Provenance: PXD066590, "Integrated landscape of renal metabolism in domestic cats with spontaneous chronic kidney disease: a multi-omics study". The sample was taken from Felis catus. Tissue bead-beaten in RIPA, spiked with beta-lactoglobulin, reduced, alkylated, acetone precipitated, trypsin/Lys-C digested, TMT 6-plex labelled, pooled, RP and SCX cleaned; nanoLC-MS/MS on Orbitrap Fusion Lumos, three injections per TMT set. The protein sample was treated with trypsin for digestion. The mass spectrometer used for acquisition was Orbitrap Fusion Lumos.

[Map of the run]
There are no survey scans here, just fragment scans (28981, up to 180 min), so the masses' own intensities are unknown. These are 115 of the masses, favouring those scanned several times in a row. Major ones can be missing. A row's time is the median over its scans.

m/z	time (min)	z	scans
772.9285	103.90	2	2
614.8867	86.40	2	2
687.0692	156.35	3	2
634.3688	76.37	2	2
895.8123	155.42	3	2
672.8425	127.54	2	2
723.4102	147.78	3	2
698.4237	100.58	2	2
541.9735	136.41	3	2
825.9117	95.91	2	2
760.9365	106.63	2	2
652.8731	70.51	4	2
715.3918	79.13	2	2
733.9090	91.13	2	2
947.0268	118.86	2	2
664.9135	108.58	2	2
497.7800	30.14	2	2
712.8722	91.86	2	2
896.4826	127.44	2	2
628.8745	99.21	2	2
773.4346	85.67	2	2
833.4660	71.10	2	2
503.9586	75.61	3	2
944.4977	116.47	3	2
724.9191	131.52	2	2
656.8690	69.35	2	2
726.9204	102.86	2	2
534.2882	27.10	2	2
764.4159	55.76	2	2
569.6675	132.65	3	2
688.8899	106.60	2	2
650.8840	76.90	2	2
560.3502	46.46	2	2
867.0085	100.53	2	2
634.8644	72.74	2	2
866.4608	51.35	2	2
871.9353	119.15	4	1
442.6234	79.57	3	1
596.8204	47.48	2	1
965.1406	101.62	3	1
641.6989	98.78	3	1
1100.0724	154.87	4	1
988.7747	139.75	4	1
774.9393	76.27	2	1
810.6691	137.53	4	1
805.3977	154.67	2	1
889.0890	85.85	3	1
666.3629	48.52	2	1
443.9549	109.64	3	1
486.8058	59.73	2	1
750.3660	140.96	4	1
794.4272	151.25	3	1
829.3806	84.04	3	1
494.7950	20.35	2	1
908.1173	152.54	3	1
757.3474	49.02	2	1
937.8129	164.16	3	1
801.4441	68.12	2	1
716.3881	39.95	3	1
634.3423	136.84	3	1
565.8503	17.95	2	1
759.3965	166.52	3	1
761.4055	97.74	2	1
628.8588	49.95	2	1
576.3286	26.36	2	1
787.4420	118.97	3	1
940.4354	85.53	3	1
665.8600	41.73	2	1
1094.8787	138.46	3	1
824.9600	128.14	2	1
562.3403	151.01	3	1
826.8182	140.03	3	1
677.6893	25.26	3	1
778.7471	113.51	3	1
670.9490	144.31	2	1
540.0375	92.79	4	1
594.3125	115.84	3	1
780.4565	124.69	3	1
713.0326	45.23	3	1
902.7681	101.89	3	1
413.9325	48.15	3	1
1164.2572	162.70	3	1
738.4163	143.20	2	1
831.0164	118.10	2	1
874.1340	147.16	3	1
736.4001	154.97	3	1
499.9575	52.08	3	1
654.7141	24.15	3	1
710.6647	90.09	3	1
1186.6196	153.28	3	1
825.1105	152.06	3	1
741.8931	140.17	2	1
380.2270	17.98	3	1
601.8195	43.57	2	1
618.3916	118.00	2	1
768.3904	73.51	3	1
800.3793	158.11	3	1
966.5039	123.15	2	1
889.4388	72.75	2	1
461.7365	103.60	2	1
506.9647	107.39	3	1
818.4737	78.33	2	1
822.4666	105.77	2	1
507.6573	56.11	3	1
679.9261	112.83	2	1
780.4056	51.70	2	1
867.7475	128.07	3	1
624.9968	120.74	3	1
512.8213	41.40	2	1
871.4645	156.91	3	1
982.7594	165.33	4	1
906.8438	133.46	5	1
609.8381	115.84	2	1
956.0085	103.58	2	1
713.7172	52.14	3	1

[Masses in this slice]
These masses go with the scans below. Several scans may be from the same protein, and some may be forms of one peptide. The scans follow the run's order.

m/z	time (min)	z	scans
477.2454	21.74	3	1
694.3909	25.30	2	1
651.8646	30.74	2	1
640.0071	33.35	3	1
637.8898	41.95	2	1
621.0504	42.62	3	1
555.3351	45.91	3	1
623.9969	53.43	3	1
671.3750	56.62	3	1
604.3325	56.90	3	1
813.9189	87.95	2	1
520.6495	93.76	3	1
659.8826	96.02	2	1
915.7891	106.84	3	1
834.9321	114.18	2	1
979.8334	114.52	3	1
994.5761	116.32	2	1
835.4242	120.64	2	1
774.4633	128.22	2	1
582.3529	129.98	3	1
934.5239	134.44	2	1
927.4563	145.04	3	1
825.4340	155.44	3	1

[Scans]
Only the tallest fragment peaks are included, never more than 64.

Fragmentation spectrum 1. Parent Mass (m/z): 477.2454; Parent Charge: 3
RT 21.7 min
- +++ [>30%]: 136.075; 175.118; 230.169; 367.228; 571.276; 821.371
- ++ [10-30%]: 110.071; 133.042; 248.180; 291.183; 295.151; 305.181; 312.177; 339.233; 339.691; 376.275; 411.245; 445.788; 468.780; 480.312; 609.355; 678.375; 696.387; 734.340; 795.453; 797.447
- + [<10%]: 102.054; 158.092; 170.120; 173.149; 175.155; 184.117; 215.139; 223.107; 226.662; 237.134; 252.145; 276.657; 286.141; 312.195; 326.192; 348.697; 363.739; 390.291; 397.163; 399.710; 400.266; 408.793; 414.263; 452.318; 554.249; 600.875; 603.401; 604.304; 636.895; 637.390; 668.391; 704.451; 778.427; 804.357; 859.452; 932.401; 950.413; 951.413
Match: [+229.1629]-HLESYC[+57.0215]VHR, 0.99
Source protein: NADH dehydrogenase [ubiquinone] 1 beta subcomplex subunit 9 (NDUFB9, A0ABI7YNV7)
Fragment assignments: 175.118 y1, 312.177 y2, 411.245 y3, 571.276 y4, 286.141 y4++, 734.340 y5, 821.371 y6, 950.413 y7, 367.228 b1, 184.117 b1++, 480.312 b2, 609.355 b3, 305.181 b3++, 696.387 b4, 348.697 b4++, 859.452 b5, 158.092 y1-NH3, 295.151 y2-NH3, 554.249 y4-NH3, 932.401 y7-H2O, 678.375 b4-H2O, 339.691 b4-H2O++, 339.233 a1, 452.318 a2, 668.391 a4, 237.134 int. VH, 397.163 int. C[+57.0215]VH, 102.054 imm. E, 110.071 imm. H, 133.042 imm. C(cam), 136.075 imm. Y, 230.169 cleaved tag, 951.413 y7 13C

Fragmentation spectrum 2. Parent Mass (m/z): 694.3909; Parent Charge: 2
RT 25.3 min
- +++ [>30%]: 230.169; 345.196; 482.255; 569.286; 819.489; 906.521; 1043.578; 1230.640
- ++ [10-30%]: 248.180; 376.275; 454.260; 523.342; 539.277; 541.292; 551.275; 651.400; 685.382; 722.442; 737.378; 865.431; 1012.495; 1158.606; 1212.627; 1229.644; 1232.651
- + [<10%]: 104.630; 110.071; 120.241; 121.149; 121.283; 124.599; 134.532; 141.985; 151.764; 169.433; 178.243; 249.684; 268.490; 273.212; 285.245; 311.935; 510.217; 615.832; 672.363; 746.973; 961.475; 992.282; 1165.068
Match: [+229.1629]-DHSPAQFK[+229.1629], 0.99
Source protein: Enoyl-[acyl-carrier-protein] reductase, mitochondrial (MECR, A0ABI8A2H0)
Fragment assignments: 376.275 y1, 523.342 y2, 651.400 y3, 722.442 y4, 819.489 y5, 906.521 y6, 1043.578 y7, 345.196 b1, 482.255 b2, 569.286 b3, 737.378 b5, 865.431 b6, 1012.495 b7, 551.275 b3-H2O, 454.260 a2, 541.292 a3, 685.382 prec-H2O++, 110.071 imm. H, 230.169 cleaved tag

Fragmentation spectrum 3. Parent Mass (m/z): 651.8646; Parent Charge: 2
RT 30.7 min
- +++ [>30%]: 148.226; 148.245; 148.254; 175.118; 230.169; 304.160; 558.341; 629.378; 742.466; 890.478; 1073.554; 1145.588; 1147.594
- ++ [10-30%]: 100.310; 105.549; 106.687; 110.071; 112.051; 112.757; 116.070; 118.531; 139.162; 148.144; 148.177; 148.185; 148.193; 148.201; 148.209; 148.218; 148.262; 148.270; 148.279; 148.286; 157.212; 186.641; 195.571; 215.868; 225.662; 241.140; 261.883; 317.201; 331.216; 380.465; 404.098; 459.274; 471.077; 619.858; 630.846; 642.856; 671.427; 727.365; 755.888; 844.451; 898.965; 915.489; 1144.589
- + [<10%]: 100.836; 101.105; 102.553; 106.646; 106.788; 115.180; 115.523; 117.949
Match: [+229.1629]-SAAVALQEER, 0.99
Source protein: Acyl-CoA dehydrogenase family member 8 (ACAD8, A0ABI7XAX1)
Fragment assignments: 175.118 y1, 304.160 y2, 844.451 y7, 915.489 y8, 317.201 b1, 459.274 b3, 558.341 b4, 629.378 b5, 742.466 b6, 727.365 y6-H2O, 642.856 prec-H2O++, 230.169 cleaved tag

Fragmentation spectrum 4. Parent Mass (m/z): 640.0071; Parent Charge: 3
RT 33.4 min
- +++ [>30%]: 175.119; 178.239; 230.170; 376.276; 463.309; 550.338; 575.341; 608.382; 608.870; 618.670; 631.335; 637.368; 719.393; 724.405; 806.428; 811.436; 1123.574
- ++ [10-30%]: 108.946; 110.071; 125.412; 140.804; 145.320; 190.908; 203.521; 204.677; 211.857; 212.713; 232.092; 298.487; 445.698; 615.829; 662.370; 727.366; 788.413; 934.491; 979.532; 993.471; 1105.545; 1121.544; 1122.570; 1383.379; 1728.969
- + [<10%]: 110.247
Match: [+229.1629]-TLMSGSQATSSSSSK[+229.1629] via the M+1 peak, 0.99
Source protein: Ecm29 proteasome adaptor and scaffold (ECPAS, A0ABI7WG39)
Fragment assignments: 376.276 y1, 463.309 y2, 550.338 y3, 637.368 y4, 724.405 y5, 811.436 y6, 575.341 b3, 662.370 b4, 719.393 b5, 806.428 b6, 934.491 b7, 788.413 b6-H2O, 232.092 int. SGS, 230.170 cleaved tag

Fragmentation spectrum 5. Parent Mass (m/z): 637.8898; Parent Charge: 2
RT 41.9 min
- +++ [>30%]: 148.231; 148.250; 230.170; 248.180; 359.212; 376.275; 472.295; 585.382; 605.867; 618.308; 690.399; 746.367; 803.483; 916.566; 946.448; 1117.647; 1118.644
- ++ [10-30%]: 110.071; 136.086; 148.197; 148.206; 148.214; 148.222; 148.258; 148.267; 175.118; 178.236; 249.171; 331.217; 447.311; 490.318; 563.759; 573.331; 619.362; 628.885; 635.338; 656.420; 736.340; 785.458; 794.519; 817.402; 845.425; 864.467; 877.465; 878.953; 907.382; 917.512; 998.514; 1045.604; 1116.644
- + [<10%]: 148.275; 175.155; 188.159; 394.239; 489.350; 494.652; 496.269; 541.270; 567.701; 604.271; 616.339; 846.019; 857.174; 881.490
Match: [+229.1629]-EIIAENK[+229.1629], 0.99
Source protein: Dihydropyrimidine dehydrogenase [NADP(+)] (DPYD, A0ABI7YEE6)
Fragment assignments: 376.275 y1, 490.318 y2, 619.362 y3, 690.399 y4, 803.483 y5, 916.566 y6, 359.212 b1, 472.295 b2, 585.382 b3, 656.420 b4, 785.458 b5, 881.490 b6-H2O, 331.217 a1, 628.885 prec-H2O++, 230.170 cleaved tag

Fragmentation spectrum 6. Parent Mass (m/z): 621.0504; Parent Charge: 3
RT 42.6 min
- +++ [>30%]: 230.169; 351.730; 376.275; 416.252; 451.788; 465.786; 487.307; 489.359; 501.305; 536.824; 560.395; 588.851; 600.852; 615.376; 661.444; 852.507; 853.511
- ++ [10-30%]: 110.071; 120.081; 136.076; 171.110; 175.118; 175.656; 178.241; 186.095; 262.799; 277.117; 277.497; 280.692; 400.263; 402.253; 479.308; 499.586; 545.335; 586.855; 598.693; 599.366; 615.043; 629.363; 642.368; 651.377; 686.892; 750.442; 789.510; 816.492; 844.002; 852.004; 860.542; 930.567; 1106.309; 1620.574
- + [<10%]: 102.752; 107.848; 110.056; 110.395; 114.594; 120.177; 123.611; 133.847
Match: [+229.1629]-K[+229.1629]DEVAAQTALK[+229.1629], 0.99
Source protein: Solute carrier family 2, facilitated glucose transporter member 5 (SLC2A5, A0ABI8AH86)
Fragment assignments: 376.275 y1, 489.359 y2, 560.395 y3, 661.444 y4, 789.510 y5, 860.542 y6, 351.730 b2++, 416.252 b3++, 930.567 b4, 465.786 b4++, 501.305 b5++, 536.824 b6++, 600.852 b7++, 651.377 b8++, 686.892 b9++, 642.368 b8-H2O++, 615.043 prec-H2O+++, 615.376 prec-NH3+++, 230.169 cleaved tag

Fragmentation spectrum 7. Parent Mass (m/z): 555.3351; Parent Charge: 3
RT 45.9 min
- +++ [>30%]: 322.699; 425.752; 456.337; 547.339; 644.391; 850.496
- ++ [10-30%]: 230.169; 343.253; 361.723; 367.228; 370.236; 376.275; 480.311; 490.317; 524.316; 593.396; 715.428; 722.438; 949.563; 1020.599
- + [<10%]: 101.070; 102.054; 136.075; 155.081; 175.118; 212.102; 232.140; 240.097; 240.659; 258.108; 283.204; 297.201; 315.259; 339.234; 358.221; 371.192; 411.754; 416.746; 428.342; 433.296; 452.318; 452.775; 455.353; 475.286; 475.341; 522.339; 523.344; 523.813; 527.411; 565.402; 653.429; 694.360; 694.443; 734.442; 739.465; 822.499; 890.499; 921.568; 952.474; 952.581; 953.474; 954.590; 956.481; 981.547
Match: [+229.1629]-HLLEQVAPGGGK[+229.1629], 0.99
Source protein: Methylthioribose-1-phosphate isomerase (MRI1, A0ABI8AST3)
Fragment assignments: 376.275 y1, 433.296 y2, 490.317 y3, 547.339 y4, 644.391 y5, 322.699 y5++, 715.428 y6, 358.221 y6++, 367.228 b1, 480.311 b2, 240.659 b2++, 593.396 b3, 297.201 b3++, 722.438 b4, 361.723 b4++, 850.496 b5, 425.752 b5++, 949.563 b6, 475.286 b6++, 1020.599 b7, 416.746 b5-H2O++, 339.234 a1, 452.318 a2, 565.402 a3, 694.443 a4, 822.499 a5, 921.568 a6, 155.081 int. PG, 212.102 int. PGG, 240.097 int. EQ-H2O, 258.108 int. EQ, 371.192 int. LEQ, 101.070 imm. Q, 102.054 imm. E, 230.169 cleaved tag

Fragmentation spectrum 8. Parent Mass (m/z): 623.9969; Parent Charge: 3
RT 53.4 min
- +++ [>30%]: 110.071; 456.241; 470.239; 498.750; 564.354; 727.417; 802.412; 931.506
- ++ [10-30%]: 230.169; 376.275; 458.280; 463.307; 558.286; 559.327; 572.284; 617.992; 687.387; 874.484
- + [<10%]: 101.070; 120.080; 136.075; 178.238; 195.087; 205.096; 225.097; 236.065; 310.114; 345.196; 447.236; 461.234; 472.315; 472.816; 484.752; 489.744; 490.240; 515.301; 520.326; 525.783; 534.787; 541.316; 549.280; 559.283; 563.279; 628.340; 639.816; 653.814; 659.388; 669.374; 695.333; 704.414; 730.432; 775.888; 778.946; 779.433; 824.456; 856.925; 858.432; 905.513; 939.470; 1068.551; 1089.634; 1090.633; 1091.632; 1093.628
Match: [+229.1629]-DLTQDHGFYTSK[+229.1629], 0.99
Source protein: Dihydropyrimidine dehydrogenase [NADP(+)] (DPYD, A0ABI7YEE6)
Fragment assignments: 376.275 y1, 463.307 y2, 564.354 y3, 727.417 y4, 874.484 y5, 931.506 y6, 534.787 y7++, 345.196 b1, 458.280 b2, 559.327 b3, 687.387 b4, 802.412 b5, 939.470 b6, 470.239 b6++, 498.750 b7++, 572.284 b8++, 653.814 b9++, 525.783 y7-H2O++, 541.316 b3-H2O, 669.374 b4-H2O, 461.234 b6-H2O++, 489.744 b7-H2O++, 490.240 b7-NH3++, 563.279 b8-H2O++, 695.333 b10-H2O++, 659.388 a4, 617.992 prec-H2O+++, 195.087 int. HG, 205.096 int. GF, 310.114 int. DHG, 101.070 imm. Q, 110.071 imm. H, 120.080 imm. F, 136.075 imm. Y, 230.169 cleaved tag

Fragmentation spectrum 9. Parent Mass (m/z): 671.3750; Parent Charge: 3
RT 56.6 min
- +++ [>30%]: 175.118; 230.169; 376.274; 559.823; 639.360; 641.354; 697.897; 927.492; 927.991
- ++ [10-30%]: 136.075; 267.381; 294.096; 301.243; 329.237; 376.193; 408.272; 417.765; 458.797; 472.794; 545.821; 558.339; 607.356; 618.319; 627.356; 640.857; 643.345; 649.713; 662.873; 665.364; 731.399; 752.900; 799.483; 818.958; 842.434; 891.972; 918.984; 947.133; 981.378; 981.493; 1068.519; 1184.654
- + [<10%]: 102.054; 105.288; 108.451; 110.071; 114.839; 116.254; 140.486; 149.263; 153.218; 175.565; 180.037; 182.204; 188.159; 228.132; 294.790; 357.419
Match: [+229.1629]-VK[+229.1629]EESSYILESNR, 0.99
Source protein: RUN and FYVE domain containing 3 (RUFY3, A0ABI7X9X4)
Fragment assignments: 175.118 y1, 376.193 y3, 618.319 y5, 731.399 y6, 981.493 y8, 1068.519 y9, 842.434 y12++, 329.237 b1, 408.272 b3++, 472.794 b4++, 559.823 b6++, 641.354 b7++, 697.897 b8++, 818.958 b10++, 301.243 a1, 665.364 prec-H2O+++, 102.054 imm. E, 136.075 imm. Y, 230.169 cleaved tag

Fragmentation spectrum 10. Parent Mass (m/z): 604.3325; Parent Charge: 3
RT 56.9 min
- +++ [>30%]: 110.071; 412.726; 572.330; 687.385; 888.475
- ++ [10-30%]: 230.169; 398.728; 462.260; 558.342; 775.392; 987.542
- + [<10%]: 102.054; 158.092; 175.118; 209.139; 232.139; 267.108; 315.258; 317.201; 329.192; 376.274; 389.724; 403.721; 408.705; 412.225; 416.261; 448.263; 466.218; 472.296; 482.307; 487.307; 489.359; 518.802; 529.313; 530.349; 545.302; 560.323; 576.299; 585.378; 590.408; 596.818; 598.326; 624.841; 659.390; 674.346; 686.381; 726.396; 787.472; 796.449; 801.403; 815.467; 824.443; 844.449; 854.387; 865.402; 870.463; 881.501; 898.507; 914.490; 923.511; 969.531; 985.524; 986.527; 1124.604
Match: [+229.1629]-SLGAEHVLTEEQLR, 0.99
Source protein: Enoyl-[acyl-carrier-protein] reductase, mitochondrial (MECR, A0ABI8A2H0)
Fragment assignments: 175.118 y1, 416.261 y3, 545.302 y4, 674.346 y5, 775.392 y6, 888.475 y7, 987.542 y8, 1124.604 y9, 317.201 b1, 487.307 b3, 558.342 b4, 687.385 b5, 824.443 b6, 412.726 b6++, 923.511 b7, 462.260 b7++, 518.802 b8++, 158.092 y1-NH3, 870.463 y7-H2O, 969.531 y8-H2O, 403.721 b6-H2O++, 560.323 b9-H2O++, 624.841 b10-H2O++, 530.349 a4, 659.390 a5, 796.449 a6, 598.326 prec-H2O+++, 267.108 int. EH, 102.054 imm. E, 110.071 imm. H, 230.169 cleaved tag

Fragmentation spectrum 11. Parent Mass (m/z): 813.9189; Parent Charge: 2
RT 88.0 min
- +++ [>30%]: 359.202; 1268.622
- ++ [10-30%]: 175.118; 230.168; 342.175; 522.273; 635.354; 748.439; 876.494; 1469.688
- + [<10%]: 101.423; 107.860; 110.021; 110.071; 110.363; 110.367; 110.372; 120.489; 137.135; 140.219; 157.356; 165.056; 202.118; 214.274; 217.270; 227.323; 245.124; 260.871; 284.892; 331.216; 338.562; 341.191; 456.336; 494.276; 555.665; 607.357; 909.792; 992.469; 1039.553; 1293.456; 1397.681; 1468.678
Match: [+229.1629]-EYLLQYNDPSR, 0.99
Source protein: NADH dehydrogenase [ubiquinone] 1 beta subcomplex subunit 4 (NDUFB4, A0ABI7YHT9)
Fragment assignments: 175.118 y1, 359.202 y3, 992.469 y8, 522.273 b2, 635.354 b3, 748.439 b4, 876.494 b5, 1039.553 b6, 1268.622 b8, 245.124 y2-NH3, 341.191 y3-H2O, 342.175 y3-NH3, 331.216 a1, 494.276 a2, 607.357 a3, 230.168 cleaved tag

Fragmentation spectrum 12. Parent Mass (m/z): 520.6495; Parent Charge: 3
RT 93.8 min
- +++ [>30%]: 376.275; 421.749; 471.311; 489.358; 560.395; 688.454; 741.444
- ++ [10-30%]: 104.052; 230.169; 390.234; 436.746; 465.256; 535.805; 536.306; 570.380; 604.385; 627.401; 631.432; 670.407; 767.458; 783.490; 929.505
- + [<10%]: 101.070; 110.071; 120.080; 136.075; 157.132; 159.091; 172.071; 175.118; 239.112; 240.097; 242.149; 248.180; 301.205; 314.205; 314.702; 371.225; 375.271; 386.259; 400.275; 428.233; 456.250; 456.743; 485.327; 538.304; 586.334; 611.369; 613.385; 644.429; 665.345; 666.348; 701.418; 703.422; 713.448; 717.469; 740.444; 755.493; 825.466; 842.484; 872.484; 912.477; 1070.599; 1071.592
Match: [+229.1629]-LQQAAC[+57.0215]VALK[+229.1629], 0.99
Source protein: FAM65 N-terminal domain-containing protein (RIPOR3, A0ABI7ZMT2)
Fragment assignments: 376.275 y1, 489.358 y2, 560.395 y3, 471.311 b2, 670.407 b4, 741.444 b5, 713.448 a5, 101.070 imm. Q, 230.169 cleaved tag

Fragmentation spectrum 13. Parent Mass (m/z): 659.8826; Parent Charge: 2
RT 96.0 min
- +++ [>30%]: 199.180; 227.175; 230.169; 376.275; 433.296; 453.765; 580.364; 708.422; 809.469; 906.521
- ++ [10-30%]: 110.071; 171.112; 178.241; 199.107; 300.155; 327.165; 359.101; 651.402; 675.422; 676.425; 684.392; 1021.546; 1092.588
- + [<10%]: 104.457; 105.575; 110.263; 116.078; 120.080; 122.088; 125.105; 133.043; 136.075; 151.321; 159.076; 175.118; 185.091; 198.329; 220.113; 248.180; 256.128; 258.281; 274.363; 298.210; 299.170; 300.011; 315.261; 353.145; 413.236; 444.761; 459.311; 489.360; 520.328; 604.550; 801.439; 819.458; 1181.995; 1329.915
Match: LLADPTGAFGK[+229.1629], 0.99
Source protein: Peroxiredoxin-5 (A0ABI7YRC6)
Fragment assignments: 376.275 y1, 433.296 y2, 580.364 y3, 651.402 y4, 708.422 y5, 809.469 y6, 906.521 y7, 453.765 y7++, 1021.546 y8, 1092.588 y9, 227.175 b2, 298.210 b3, 413.236 b4, 444.761 y7-H2O++, 199.180 a2, 159.076 int. TG, 171.112 int. PT-CO, 199.107 int. PT, 256.128 int. PTG, 300.155 int. LAD, 327.165 int. PTGA, 120.080 imm. F, 230.169 cleaved tag

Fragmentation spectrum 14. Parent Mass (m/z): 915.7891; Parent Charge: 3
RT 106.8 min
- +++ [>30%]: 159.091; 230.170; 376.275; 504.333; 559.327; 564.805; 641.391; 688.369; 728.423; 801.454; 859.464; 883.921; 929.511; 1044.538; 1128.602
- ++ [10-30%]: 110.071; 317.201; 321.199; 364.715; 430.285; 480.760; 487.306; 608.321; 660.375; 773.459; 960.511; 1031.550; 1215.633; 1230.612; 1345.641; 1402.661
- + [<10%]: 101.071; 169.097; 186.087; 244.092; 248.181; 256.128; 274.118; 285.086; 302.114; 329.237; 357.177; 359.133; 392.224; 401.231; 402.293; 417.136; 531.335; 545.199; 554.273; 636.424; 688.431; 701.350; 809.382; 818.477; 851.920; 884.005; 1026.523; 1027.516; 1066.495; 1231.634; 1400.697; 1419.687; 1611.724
Match: [+229.1629]-SIEELQDWDGQSPATMSHQK[+229.1629], 0.99
Source protein: Dihydropyrimidine dehydrogenase [NADP(+)] (DPYD, A0ABI7YEE6)
Fragment assignments: 376.275 y1, 504.333 y2, 641.391 y3, 321.199 y3++, 728.423 y4, 364.715 y4++, 859.464 y5, 960.511 y6, 480.760 y6++, 1031.550 y7, 1128.602 y8, 564.805 y8++, 1215.633 y9, 608.321 y9++, 317.201 b1, 430.285 b2, 559.327 b3, 688.369 b4, 801.454 b5, 929.511 b6, 1044.538 b7, 1230.612 b8, 1345.641 b9, 1402.661 b10, 487.306 y2-NH3, 1026.523 b7-H2O, 1027.516 b7-NH3, 402.293 a2, 531.335 a3, 660.375 a4, 773.459 a5, 169.097 int. PA, 186.087 int. GQ, 244.092 int. QD, 256.128 int. SPA, 274.118 int. DW-CO, 302.114 int. DW, 357.177 int. LQD, 359.133 int. WDG, 417.136 int. DWD, 545.199 int. QDWD, 101.071 imm. Q, 110.071 imm. H, 159.091 imm. W, 230.170 cleaved tag

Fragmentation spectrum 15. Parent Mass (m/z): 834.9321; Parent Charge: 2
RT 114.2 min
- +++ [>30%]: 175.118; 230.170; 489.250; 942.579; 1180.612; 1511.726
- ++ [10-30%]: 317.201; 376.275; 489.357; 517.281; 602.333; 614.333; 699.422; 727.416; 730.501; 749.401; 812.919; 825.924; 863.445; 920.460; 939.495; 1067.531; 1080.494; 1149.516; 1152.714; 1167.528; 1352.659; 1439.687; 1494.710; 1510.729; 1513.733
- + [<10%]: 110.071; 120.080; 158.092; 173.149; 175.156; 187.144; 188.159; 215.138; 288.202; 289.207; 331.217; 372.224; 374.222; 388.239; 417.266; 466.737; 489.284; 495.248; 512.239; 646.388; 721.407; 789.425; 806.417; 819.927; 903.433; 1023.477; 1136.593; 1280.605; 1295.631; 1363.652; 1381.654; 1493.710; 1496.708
Match: [+229.1629]-SGDLFNC[+57.0215]GSLTIR, 0.99
Source protein: 3-methyl-2-oxobutanoate dehydrogenase (2-methylpropanoyl-transferring) (BCKDHB, A0ABI7XGS7)
Fragment assignments: 175.118 y1, 288.202 y2, 646.388 y6, 806.417 y7, 920.460 y8, 1067.531 y9, 1180.612 y10, 1295.631 y11, 1352.659 y12, 317.201 b1, 374.222 b2, 489.250 b3, 602.333 b4, 749.401 b5, 863.445 b6, 1023.477 b7, 1080.494 b8, 1167.528 b9, 1280.605 b10, 1381.654 b11, 158.092 y1-NH3, 372.224 y3-NH3, 903.433 y8-NH3, 1149.516 b9-H2O, 1363.652 b11-H2O, 289.207 a1, 721.407 a5, 825.924 prec-H2O++, 187.144 int. LT-CO, 215.138 int. LT, 120.080 imm. F, 230.170 cleaved tag
Probably mixed in: [+229.1629]-TGEPIPDQLLK[+229.1629] [z=2] - 376.275 y1, 388.239 b2, 489.357 y2, 517.281 b3, 614.333 b4, 727.416 b5, 730.501 y4, 939.495 b7, 942.579 y6, 1152.714 y8

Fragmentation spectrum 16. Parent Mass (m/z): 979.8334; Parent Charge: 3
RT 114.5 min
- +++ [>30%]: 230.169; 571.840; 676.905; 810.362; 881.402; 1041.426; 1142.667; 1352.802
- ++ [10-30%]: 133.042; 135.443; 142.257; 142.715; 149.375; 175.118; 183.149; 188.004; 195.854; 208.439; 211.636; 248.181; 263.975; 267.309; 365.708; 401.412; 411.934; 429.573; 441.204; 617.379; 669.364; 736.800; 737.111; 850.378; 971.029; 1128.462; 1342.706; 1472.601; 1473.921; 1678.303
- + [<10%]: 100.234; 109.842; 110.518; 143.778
Match: [+229.1629]-GTFC[+57.0215]DAC[+57.0215]STNELPLPSSIK[+229.1629]PER, 0.90
Source protein: RUN and FYVE domain containing 3 (RUFY3, A0ABI7X9X4)
Fragment assignments: 175.118 y1, 1142.667 y8, 571.840 y8++, 1352.802 y10, 676.905 y10++, 810.362 b5, 881.402 b6, 1041.426 b7, 1128.462 b8, 1472.601 b11, 133.042 imm. C(cam), 230.169 cleaved tag

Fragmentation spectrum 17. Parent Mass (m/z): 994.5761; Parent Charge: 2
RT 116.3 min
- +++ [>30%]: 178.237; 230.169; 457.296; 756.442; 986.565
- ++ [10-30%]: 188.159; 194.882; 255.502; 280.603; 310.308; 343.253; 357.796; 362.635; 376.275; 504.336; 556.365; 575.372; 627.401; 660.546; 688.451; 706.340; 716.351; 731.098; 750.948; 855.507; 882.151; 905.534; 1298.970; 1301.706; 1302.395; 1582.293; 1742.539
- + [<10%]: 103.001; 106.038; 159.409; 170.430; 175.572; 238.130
Match: [+229.1629]-LNVAEVTQSEIAQK[+229.1629], 0.99
Source protein: Parvin alpha (PARVA, A0ABI7XCZ2)
Fragment assignments: 376.275 y1, 504.336 y2, 575.372 y3, 688.451 y4, 343.253 b1, 457.296 b2, 556.365 b3, 627.401 b4, 756.442 b5, 855.507 b6, 230.169 cleaved tag

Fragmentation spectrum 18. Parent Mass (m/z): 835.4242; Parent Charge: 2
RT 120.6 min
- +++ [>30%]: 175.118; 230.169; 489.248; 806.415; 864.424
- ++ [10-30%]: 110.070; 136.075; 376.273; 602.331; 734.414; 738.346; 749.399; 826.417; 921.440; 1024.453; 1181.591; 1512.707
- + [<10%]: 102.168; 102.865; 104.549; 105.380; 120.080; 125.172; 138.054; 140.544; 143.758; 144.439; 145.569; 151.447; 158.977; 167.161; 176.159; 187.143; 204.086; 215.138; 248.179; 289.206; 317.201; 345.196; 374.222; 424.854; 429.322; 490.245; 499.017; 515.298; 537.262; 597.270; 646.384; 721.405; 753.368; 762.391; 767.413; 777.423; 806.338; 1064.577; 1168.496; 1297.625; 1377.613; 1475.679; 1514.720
Against scan 15, this peptide measures about 0.98 Da heavier. Shared peaks include that scan's b1, b2, b3, b4, b5, y1, y6 and y7. Shifted by that mass: scan 15's b6 to 864.424, b7 to 1024.453, y8 to 921.440, y10 to 1181.591.
Match: [+229.1629]-SGDLFN[+0.9840]C[+57.0215]GSLTIR, 0.99
Source protein: 3-methyl-2-oxobutanoate dehydrogenase (2-methylpropanoyl-transferring) (BCKDHB, A0ABI7XGS7)
Fragment assignments: 175.118 y1, 646.384 y6, 806.415 y7, 921.440 y8, 1181.591 y10, 317.201 b1, 374.222 b2, 489.248 b3, 602.331 b4, 749.399 b5, 864.424 b6, 1024.453 b7, 289.206 a1, 721.405 a5, 826.417 prec-H2O++, 187.143 int. LT-CO, 215.138 int. LT, 120.080 imm. F, 230.169 cleaved tag

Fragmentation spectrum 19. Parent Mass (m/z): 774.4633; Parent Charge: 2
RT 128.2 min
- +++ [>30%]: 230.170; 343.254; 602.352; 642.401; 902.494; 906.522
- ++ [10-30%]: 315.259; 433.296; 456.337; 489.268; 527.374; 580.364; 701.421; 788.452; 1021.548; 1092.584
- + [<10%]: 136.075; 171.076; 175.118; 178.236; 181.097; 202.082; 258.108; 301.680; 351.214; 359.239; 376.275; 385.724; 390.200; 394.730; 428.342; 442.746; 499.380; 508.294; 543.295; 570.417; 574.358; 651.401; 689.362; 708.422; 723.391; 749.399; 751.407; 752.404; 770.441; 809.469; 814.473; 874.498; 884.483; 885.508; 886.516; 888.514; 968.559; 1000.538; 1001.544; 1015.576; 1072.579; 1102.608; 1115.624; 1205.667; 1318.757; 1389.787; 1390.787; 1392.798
Against scan 13, the neutral mass is about 229.16 Da heavier. Shared peaks include scan 13's y2, y3, y4, y5, y6, y7, y8 and y9. Moved by the same mass: that scan's b2 to 456.337, b3 to 527.374, b4 to 642.401.
Match: [+229.1629]-LLADPTGAFGK[+229.1629], 0.99
Source protein: Peroxiredoxin-5 (A0ABI7YRC6)
Fragment assignments: 376.275 y1, 433.296 y2, 580.364 y3, 651.401 y4, 708.422 y5, 809.469 y6, 906.522 y7, 1021.548 y8, 1092.584 y9, 1205.667 y10, 343.254 b1, 456.337 b2, 527.374 b3, 642.401 b4, 968.559 b8, 1115.624 b9, 888.514 y7-H2O, 315.259 a1, 428.342 a2, 499.380 a3, 230.170 cleaved tag

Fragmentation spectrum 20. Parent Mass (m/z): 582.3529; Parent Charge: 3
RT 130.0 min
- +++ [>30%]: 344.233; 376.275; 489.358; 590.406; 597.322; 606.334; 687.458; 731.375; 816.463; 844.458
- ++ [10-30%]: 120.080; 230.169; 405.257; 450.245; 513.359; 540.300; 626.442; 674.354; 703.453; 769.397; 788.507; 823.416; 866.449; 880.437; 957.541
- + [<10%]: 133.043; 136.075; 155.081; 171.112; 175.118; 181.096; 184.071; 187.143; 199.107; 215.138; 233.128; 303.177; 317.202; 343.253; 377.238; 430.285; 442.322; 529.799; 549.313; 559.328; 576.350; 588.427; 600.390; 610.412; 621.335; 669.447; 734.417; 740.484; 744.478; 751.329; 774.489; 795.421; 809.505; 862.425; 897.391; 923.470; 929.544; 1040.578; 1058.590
Match: [+229.1629]-IVAINC[+57.0215]AADVLK[+229.1629], 0.99
Source protein: Ecm29 proteasome adaptor and scaffold (ECPAS, A0ABI7WG39)
Fragment assignments: 376.275 y1, 489.358 y2, 588.427 y3, 703.453 y4, 774.489 y5, 343.253 b1, 442.322 b2, 513.359 b3, 626.442 b4, 740.484 b5, 576.350 prec-H2O+++, 133.043 imm. C(cam), 230.169 cleaved tag

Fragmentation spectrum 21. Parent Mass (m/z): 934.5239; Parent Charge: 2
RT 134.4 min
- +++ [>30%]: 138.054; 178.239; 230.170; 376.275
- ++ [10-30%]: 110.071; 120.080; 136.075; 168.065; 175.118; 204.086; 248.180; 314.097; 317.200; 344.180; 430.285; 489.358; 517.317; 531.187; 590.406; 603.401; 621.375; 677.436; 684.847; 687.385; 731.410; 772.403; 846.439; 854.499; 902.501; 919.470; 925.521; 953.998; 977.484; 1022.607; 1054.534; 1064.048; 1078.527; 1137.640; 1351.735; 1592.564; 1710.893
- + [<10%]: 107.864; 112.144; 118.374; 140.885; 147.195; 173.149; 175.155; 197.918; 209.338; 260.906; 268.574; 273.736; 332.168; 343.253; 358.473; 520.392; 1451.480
Match: [+229.1629]-SLSVDDMTLSTLK[+229.1629], 0.99
Source protein: Dihydropyrimidine dehydrogenase [NADP(+)] (DPYD, A0ABI7YEE6)
Fragment assignments: 376.275 y1, 489.358 y2, 590.406 y3, 677.436 y4, 1022.607 y7, 1137.640 y8, 1351.735 y10, 317.200 b1, 430.285 b2, 517.317 b3, 731.410 b5, 846.439 b6, 977.484 b7, 1078.527 b8, 925.521 prec-H2O++, 230.170 cleaved tag

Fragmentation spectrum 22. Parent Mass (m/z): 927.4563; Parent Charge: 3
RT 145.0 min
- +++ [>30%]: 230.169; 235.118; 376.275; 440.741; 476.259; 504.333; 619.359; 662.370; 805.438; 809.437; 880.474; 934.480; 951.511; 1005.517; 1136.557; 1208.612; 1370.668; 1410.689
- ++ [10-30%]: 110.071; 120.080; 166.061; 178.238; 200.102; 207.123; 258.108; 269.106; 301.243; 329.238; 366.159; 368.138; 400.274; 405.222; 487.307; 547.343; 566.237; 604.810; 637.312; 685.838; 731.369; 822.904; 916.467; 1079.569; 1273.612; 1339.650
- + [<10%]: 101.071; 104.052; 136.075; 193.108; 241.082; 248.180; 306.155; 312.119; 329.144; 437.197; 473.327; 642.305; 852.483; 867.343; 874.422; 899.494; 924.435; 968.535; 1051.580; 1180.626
Match: [+229.1629]-VAFDFAAQEMAPHMAEWDQK[+229.1629], 0.99
Source protein: Acyl-CoA dehydrogenase family member 8 (ACAD8, A0ABI7XAX1)
Fragment assignments: 376.275 y1, 504.333 y2, 619.359 y3, 805.438 y4, 934.480 y5, 1005.517 y6, 1136.557 y7, 1273.612 y8, 637.312 y8++, 1370.668 y9, 685.838 y9++, 329.238 b1, 400.274 b2, 547.343 b3, 662.370 b4, 809.437 b5, 880.474 b6, 951.511 b7, 1079.569 b8, 1208.612 b9, 1339.650 b10, 1410.689 b11, 822.904 b13++, 487.307 y2-NH3, 916.467 y5-H2O, 301.243 a1, 852.483 a6, 1051.580 a8, 200.102 int. AQ, 207.123 int. PH-CO, 235.118 int. PH, 258.108 int. QE, 269.106 int. HM, 306.155 int. APH, 329.144 int. AQE, 366.159 int. PHM, 437.197 int. MAPH, 566.237 int. PHMAE, 101.071 imm. Q, 104.052 imm. M, 110.071 imm. H, 120.080 imm. F, 230.169 cleaved tag

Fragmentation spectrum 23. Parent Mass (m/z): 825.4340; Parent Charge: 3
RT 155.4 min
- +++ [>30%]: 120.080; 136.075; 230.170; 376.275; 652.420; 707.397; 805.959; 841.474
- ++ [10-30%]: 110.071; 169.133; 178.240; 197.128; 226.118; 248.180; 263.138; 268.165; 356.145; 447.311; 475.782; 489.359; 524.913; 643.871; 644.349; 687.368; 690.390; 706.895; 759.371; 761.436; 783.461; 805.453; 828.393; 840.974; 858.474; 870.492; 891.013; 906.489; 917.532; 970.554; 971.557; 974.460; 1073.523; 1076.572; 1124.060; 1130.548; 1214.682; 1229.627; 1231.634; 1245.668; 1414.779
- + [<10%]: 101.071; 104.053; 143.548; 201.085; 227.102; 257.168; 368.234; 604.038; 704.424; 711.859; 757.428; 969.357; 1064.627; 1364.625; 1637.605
Match: [+229.1629]-GEDLDSQVGVIDFSMYLK[+229.1629], 0.99
Source protein: RUN and FYVE domain containing 3 (RUFY3, A0ABI7X9X4)
Fragment assignments: 376.275 y1, 489.359 y2, 652.420 y3, 783.461 y4, 870.492 y5, 1245.668 y8, 644.349 b4, 759.371 b5, 974.460 b7, 1073.523 b8, 1130.548 b9, 1229.627 b10, 828.393 b6-H2O, 101.071 imm. Q, 104.053 imm. M, 120.080 imm. F, 136.075 imm. Y, 230.170 cleaved tag

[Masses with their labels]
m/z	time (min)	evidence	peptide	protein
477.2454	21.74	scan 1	[+229.1629]-HLESYC[+57.0215]VHR	NDUFB9
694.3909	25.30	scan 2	[+229.1629]-DHSPAQFK[+229.1629]	MECR
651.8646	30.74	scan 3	[+229.1629]-SAAVALQEER	ACAD8
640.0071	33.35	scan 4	[+229.1629]-TLMSGSQATSSSSSK[+229.1629] via the M+1 peak	ECPAS
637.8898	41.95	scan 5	[+229.1629]-EIIAENK[+229.1629]	DPYD
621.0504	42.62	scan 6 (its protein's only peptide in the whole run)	[+229.1629]-K[+229.1629]DEVAAQTALK[+229.1629]	SLC2A5 (rests on one peptide)
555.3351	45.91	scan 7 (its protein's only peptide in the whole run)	[+229.1629]-HLLEQVAPGGGK[+229.1629]	MRI1 (rests on one peptide)
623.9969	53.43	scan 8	[+229.1629]-DLTQDHGFYTSK[+229.1629]	DPYD
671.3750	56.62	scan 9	[+229.1629]-VK[+229.1629]EESSYILESNR	RUFY3
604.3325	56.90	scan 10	[+229.1629]-SLGAEHVLTEEQLR	MECR
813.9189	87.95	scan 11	[+229.1629]-EYLLQYNDPSR	NDUFB4
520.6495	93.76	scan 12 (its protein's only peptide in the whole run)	[+229.1629]-LQQAAC[+57.0215]VALK[+229.1629]	RIPOR3 (rests on one peptide)
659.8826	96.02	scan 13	LLADPTGAFGK[+229.1629]	Peroxiredoxin-5 (A0ABI7YRC6)
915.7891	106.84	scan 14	[+229.1629]-SIEELQDWDGQSPATMSHQK[+229.1629]	DPYD
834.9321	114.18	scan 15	[+229.1629]-SGDLFNC[+57.0215]GSLTIR	BCKDHB
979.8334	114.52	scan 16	[+229.1629]-GTFC[+57.0215]DAC[+57.0215]STNELPLPSSIK[+229.1629]PER	RUFY3
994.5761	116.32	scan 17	[+229.1629]-LNVAEVTQSEIAQK[+229.1629]	PARVA
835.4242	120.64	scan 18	[+229.1629]-SGDLFN[+0.9840]C[+57.0215]GSLTIR	BCKDHB
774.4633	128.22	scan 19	[+229.1629]-LLADPTGAFGK[+229.1629]	Peroxiredoxin-5 (A0ABI7YRC6)
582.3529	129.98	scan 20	[+229.1629]-IVAINC[+57.0215]AADVLK[+229.1629]	ECPAS
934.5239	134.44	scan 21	[+229.1629]-SLSVDDMTLSTLK[+229.1629]	DPYD
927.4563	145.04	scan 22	[+229.1629]-VAFDFAAQEMAPHMAEWDQK[+229.1629]	ACAD8
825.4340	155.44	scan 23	[+229.1629]-GEDLDSQVGVIDFSMYLK[+229.1629]	RUFY3

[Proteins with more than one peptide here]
- Scans 2 and 10: 2 peptides of Enoyl-[acyl-carrier-protein] reductase, mitochondrial (MECR, A0ABI8A2H0). These scans cover residues 154-167 and 242-249 of its 298 residues.
- Scans 3 and 22: 2 peptides of Acyl-CoA dehydrogenase family member 8 (ACAD8, A0ABI7XAX1). These scans cover residues 51-70 and 335-344 of its 415 residues.
- Scans 4 and 20: 2 peptides of Ecm29 proteasome adaptor and scaffold (ECPAS, A0ABI7WG39). These scans cover residues 632-646 and 1633-1644 of its 1845 residues.
- Scans 5, 8, 14 and 21: 4 peptides of Dihydropyrimidine dehydrogenase [NADP(+)] (DPYD, A0ABI7YEE6). These scans cover residues 260-272, 296-307, 842-861 and 888-894 of its 1045 residues.
- Scans 9, 16 and 23: 3 peptides of RUN and FYVE domain containing 3 (RUFY3, A0ABI7X9X4). These scans cover residues 244-261, 334-346 and 616-637 of its 655 residues.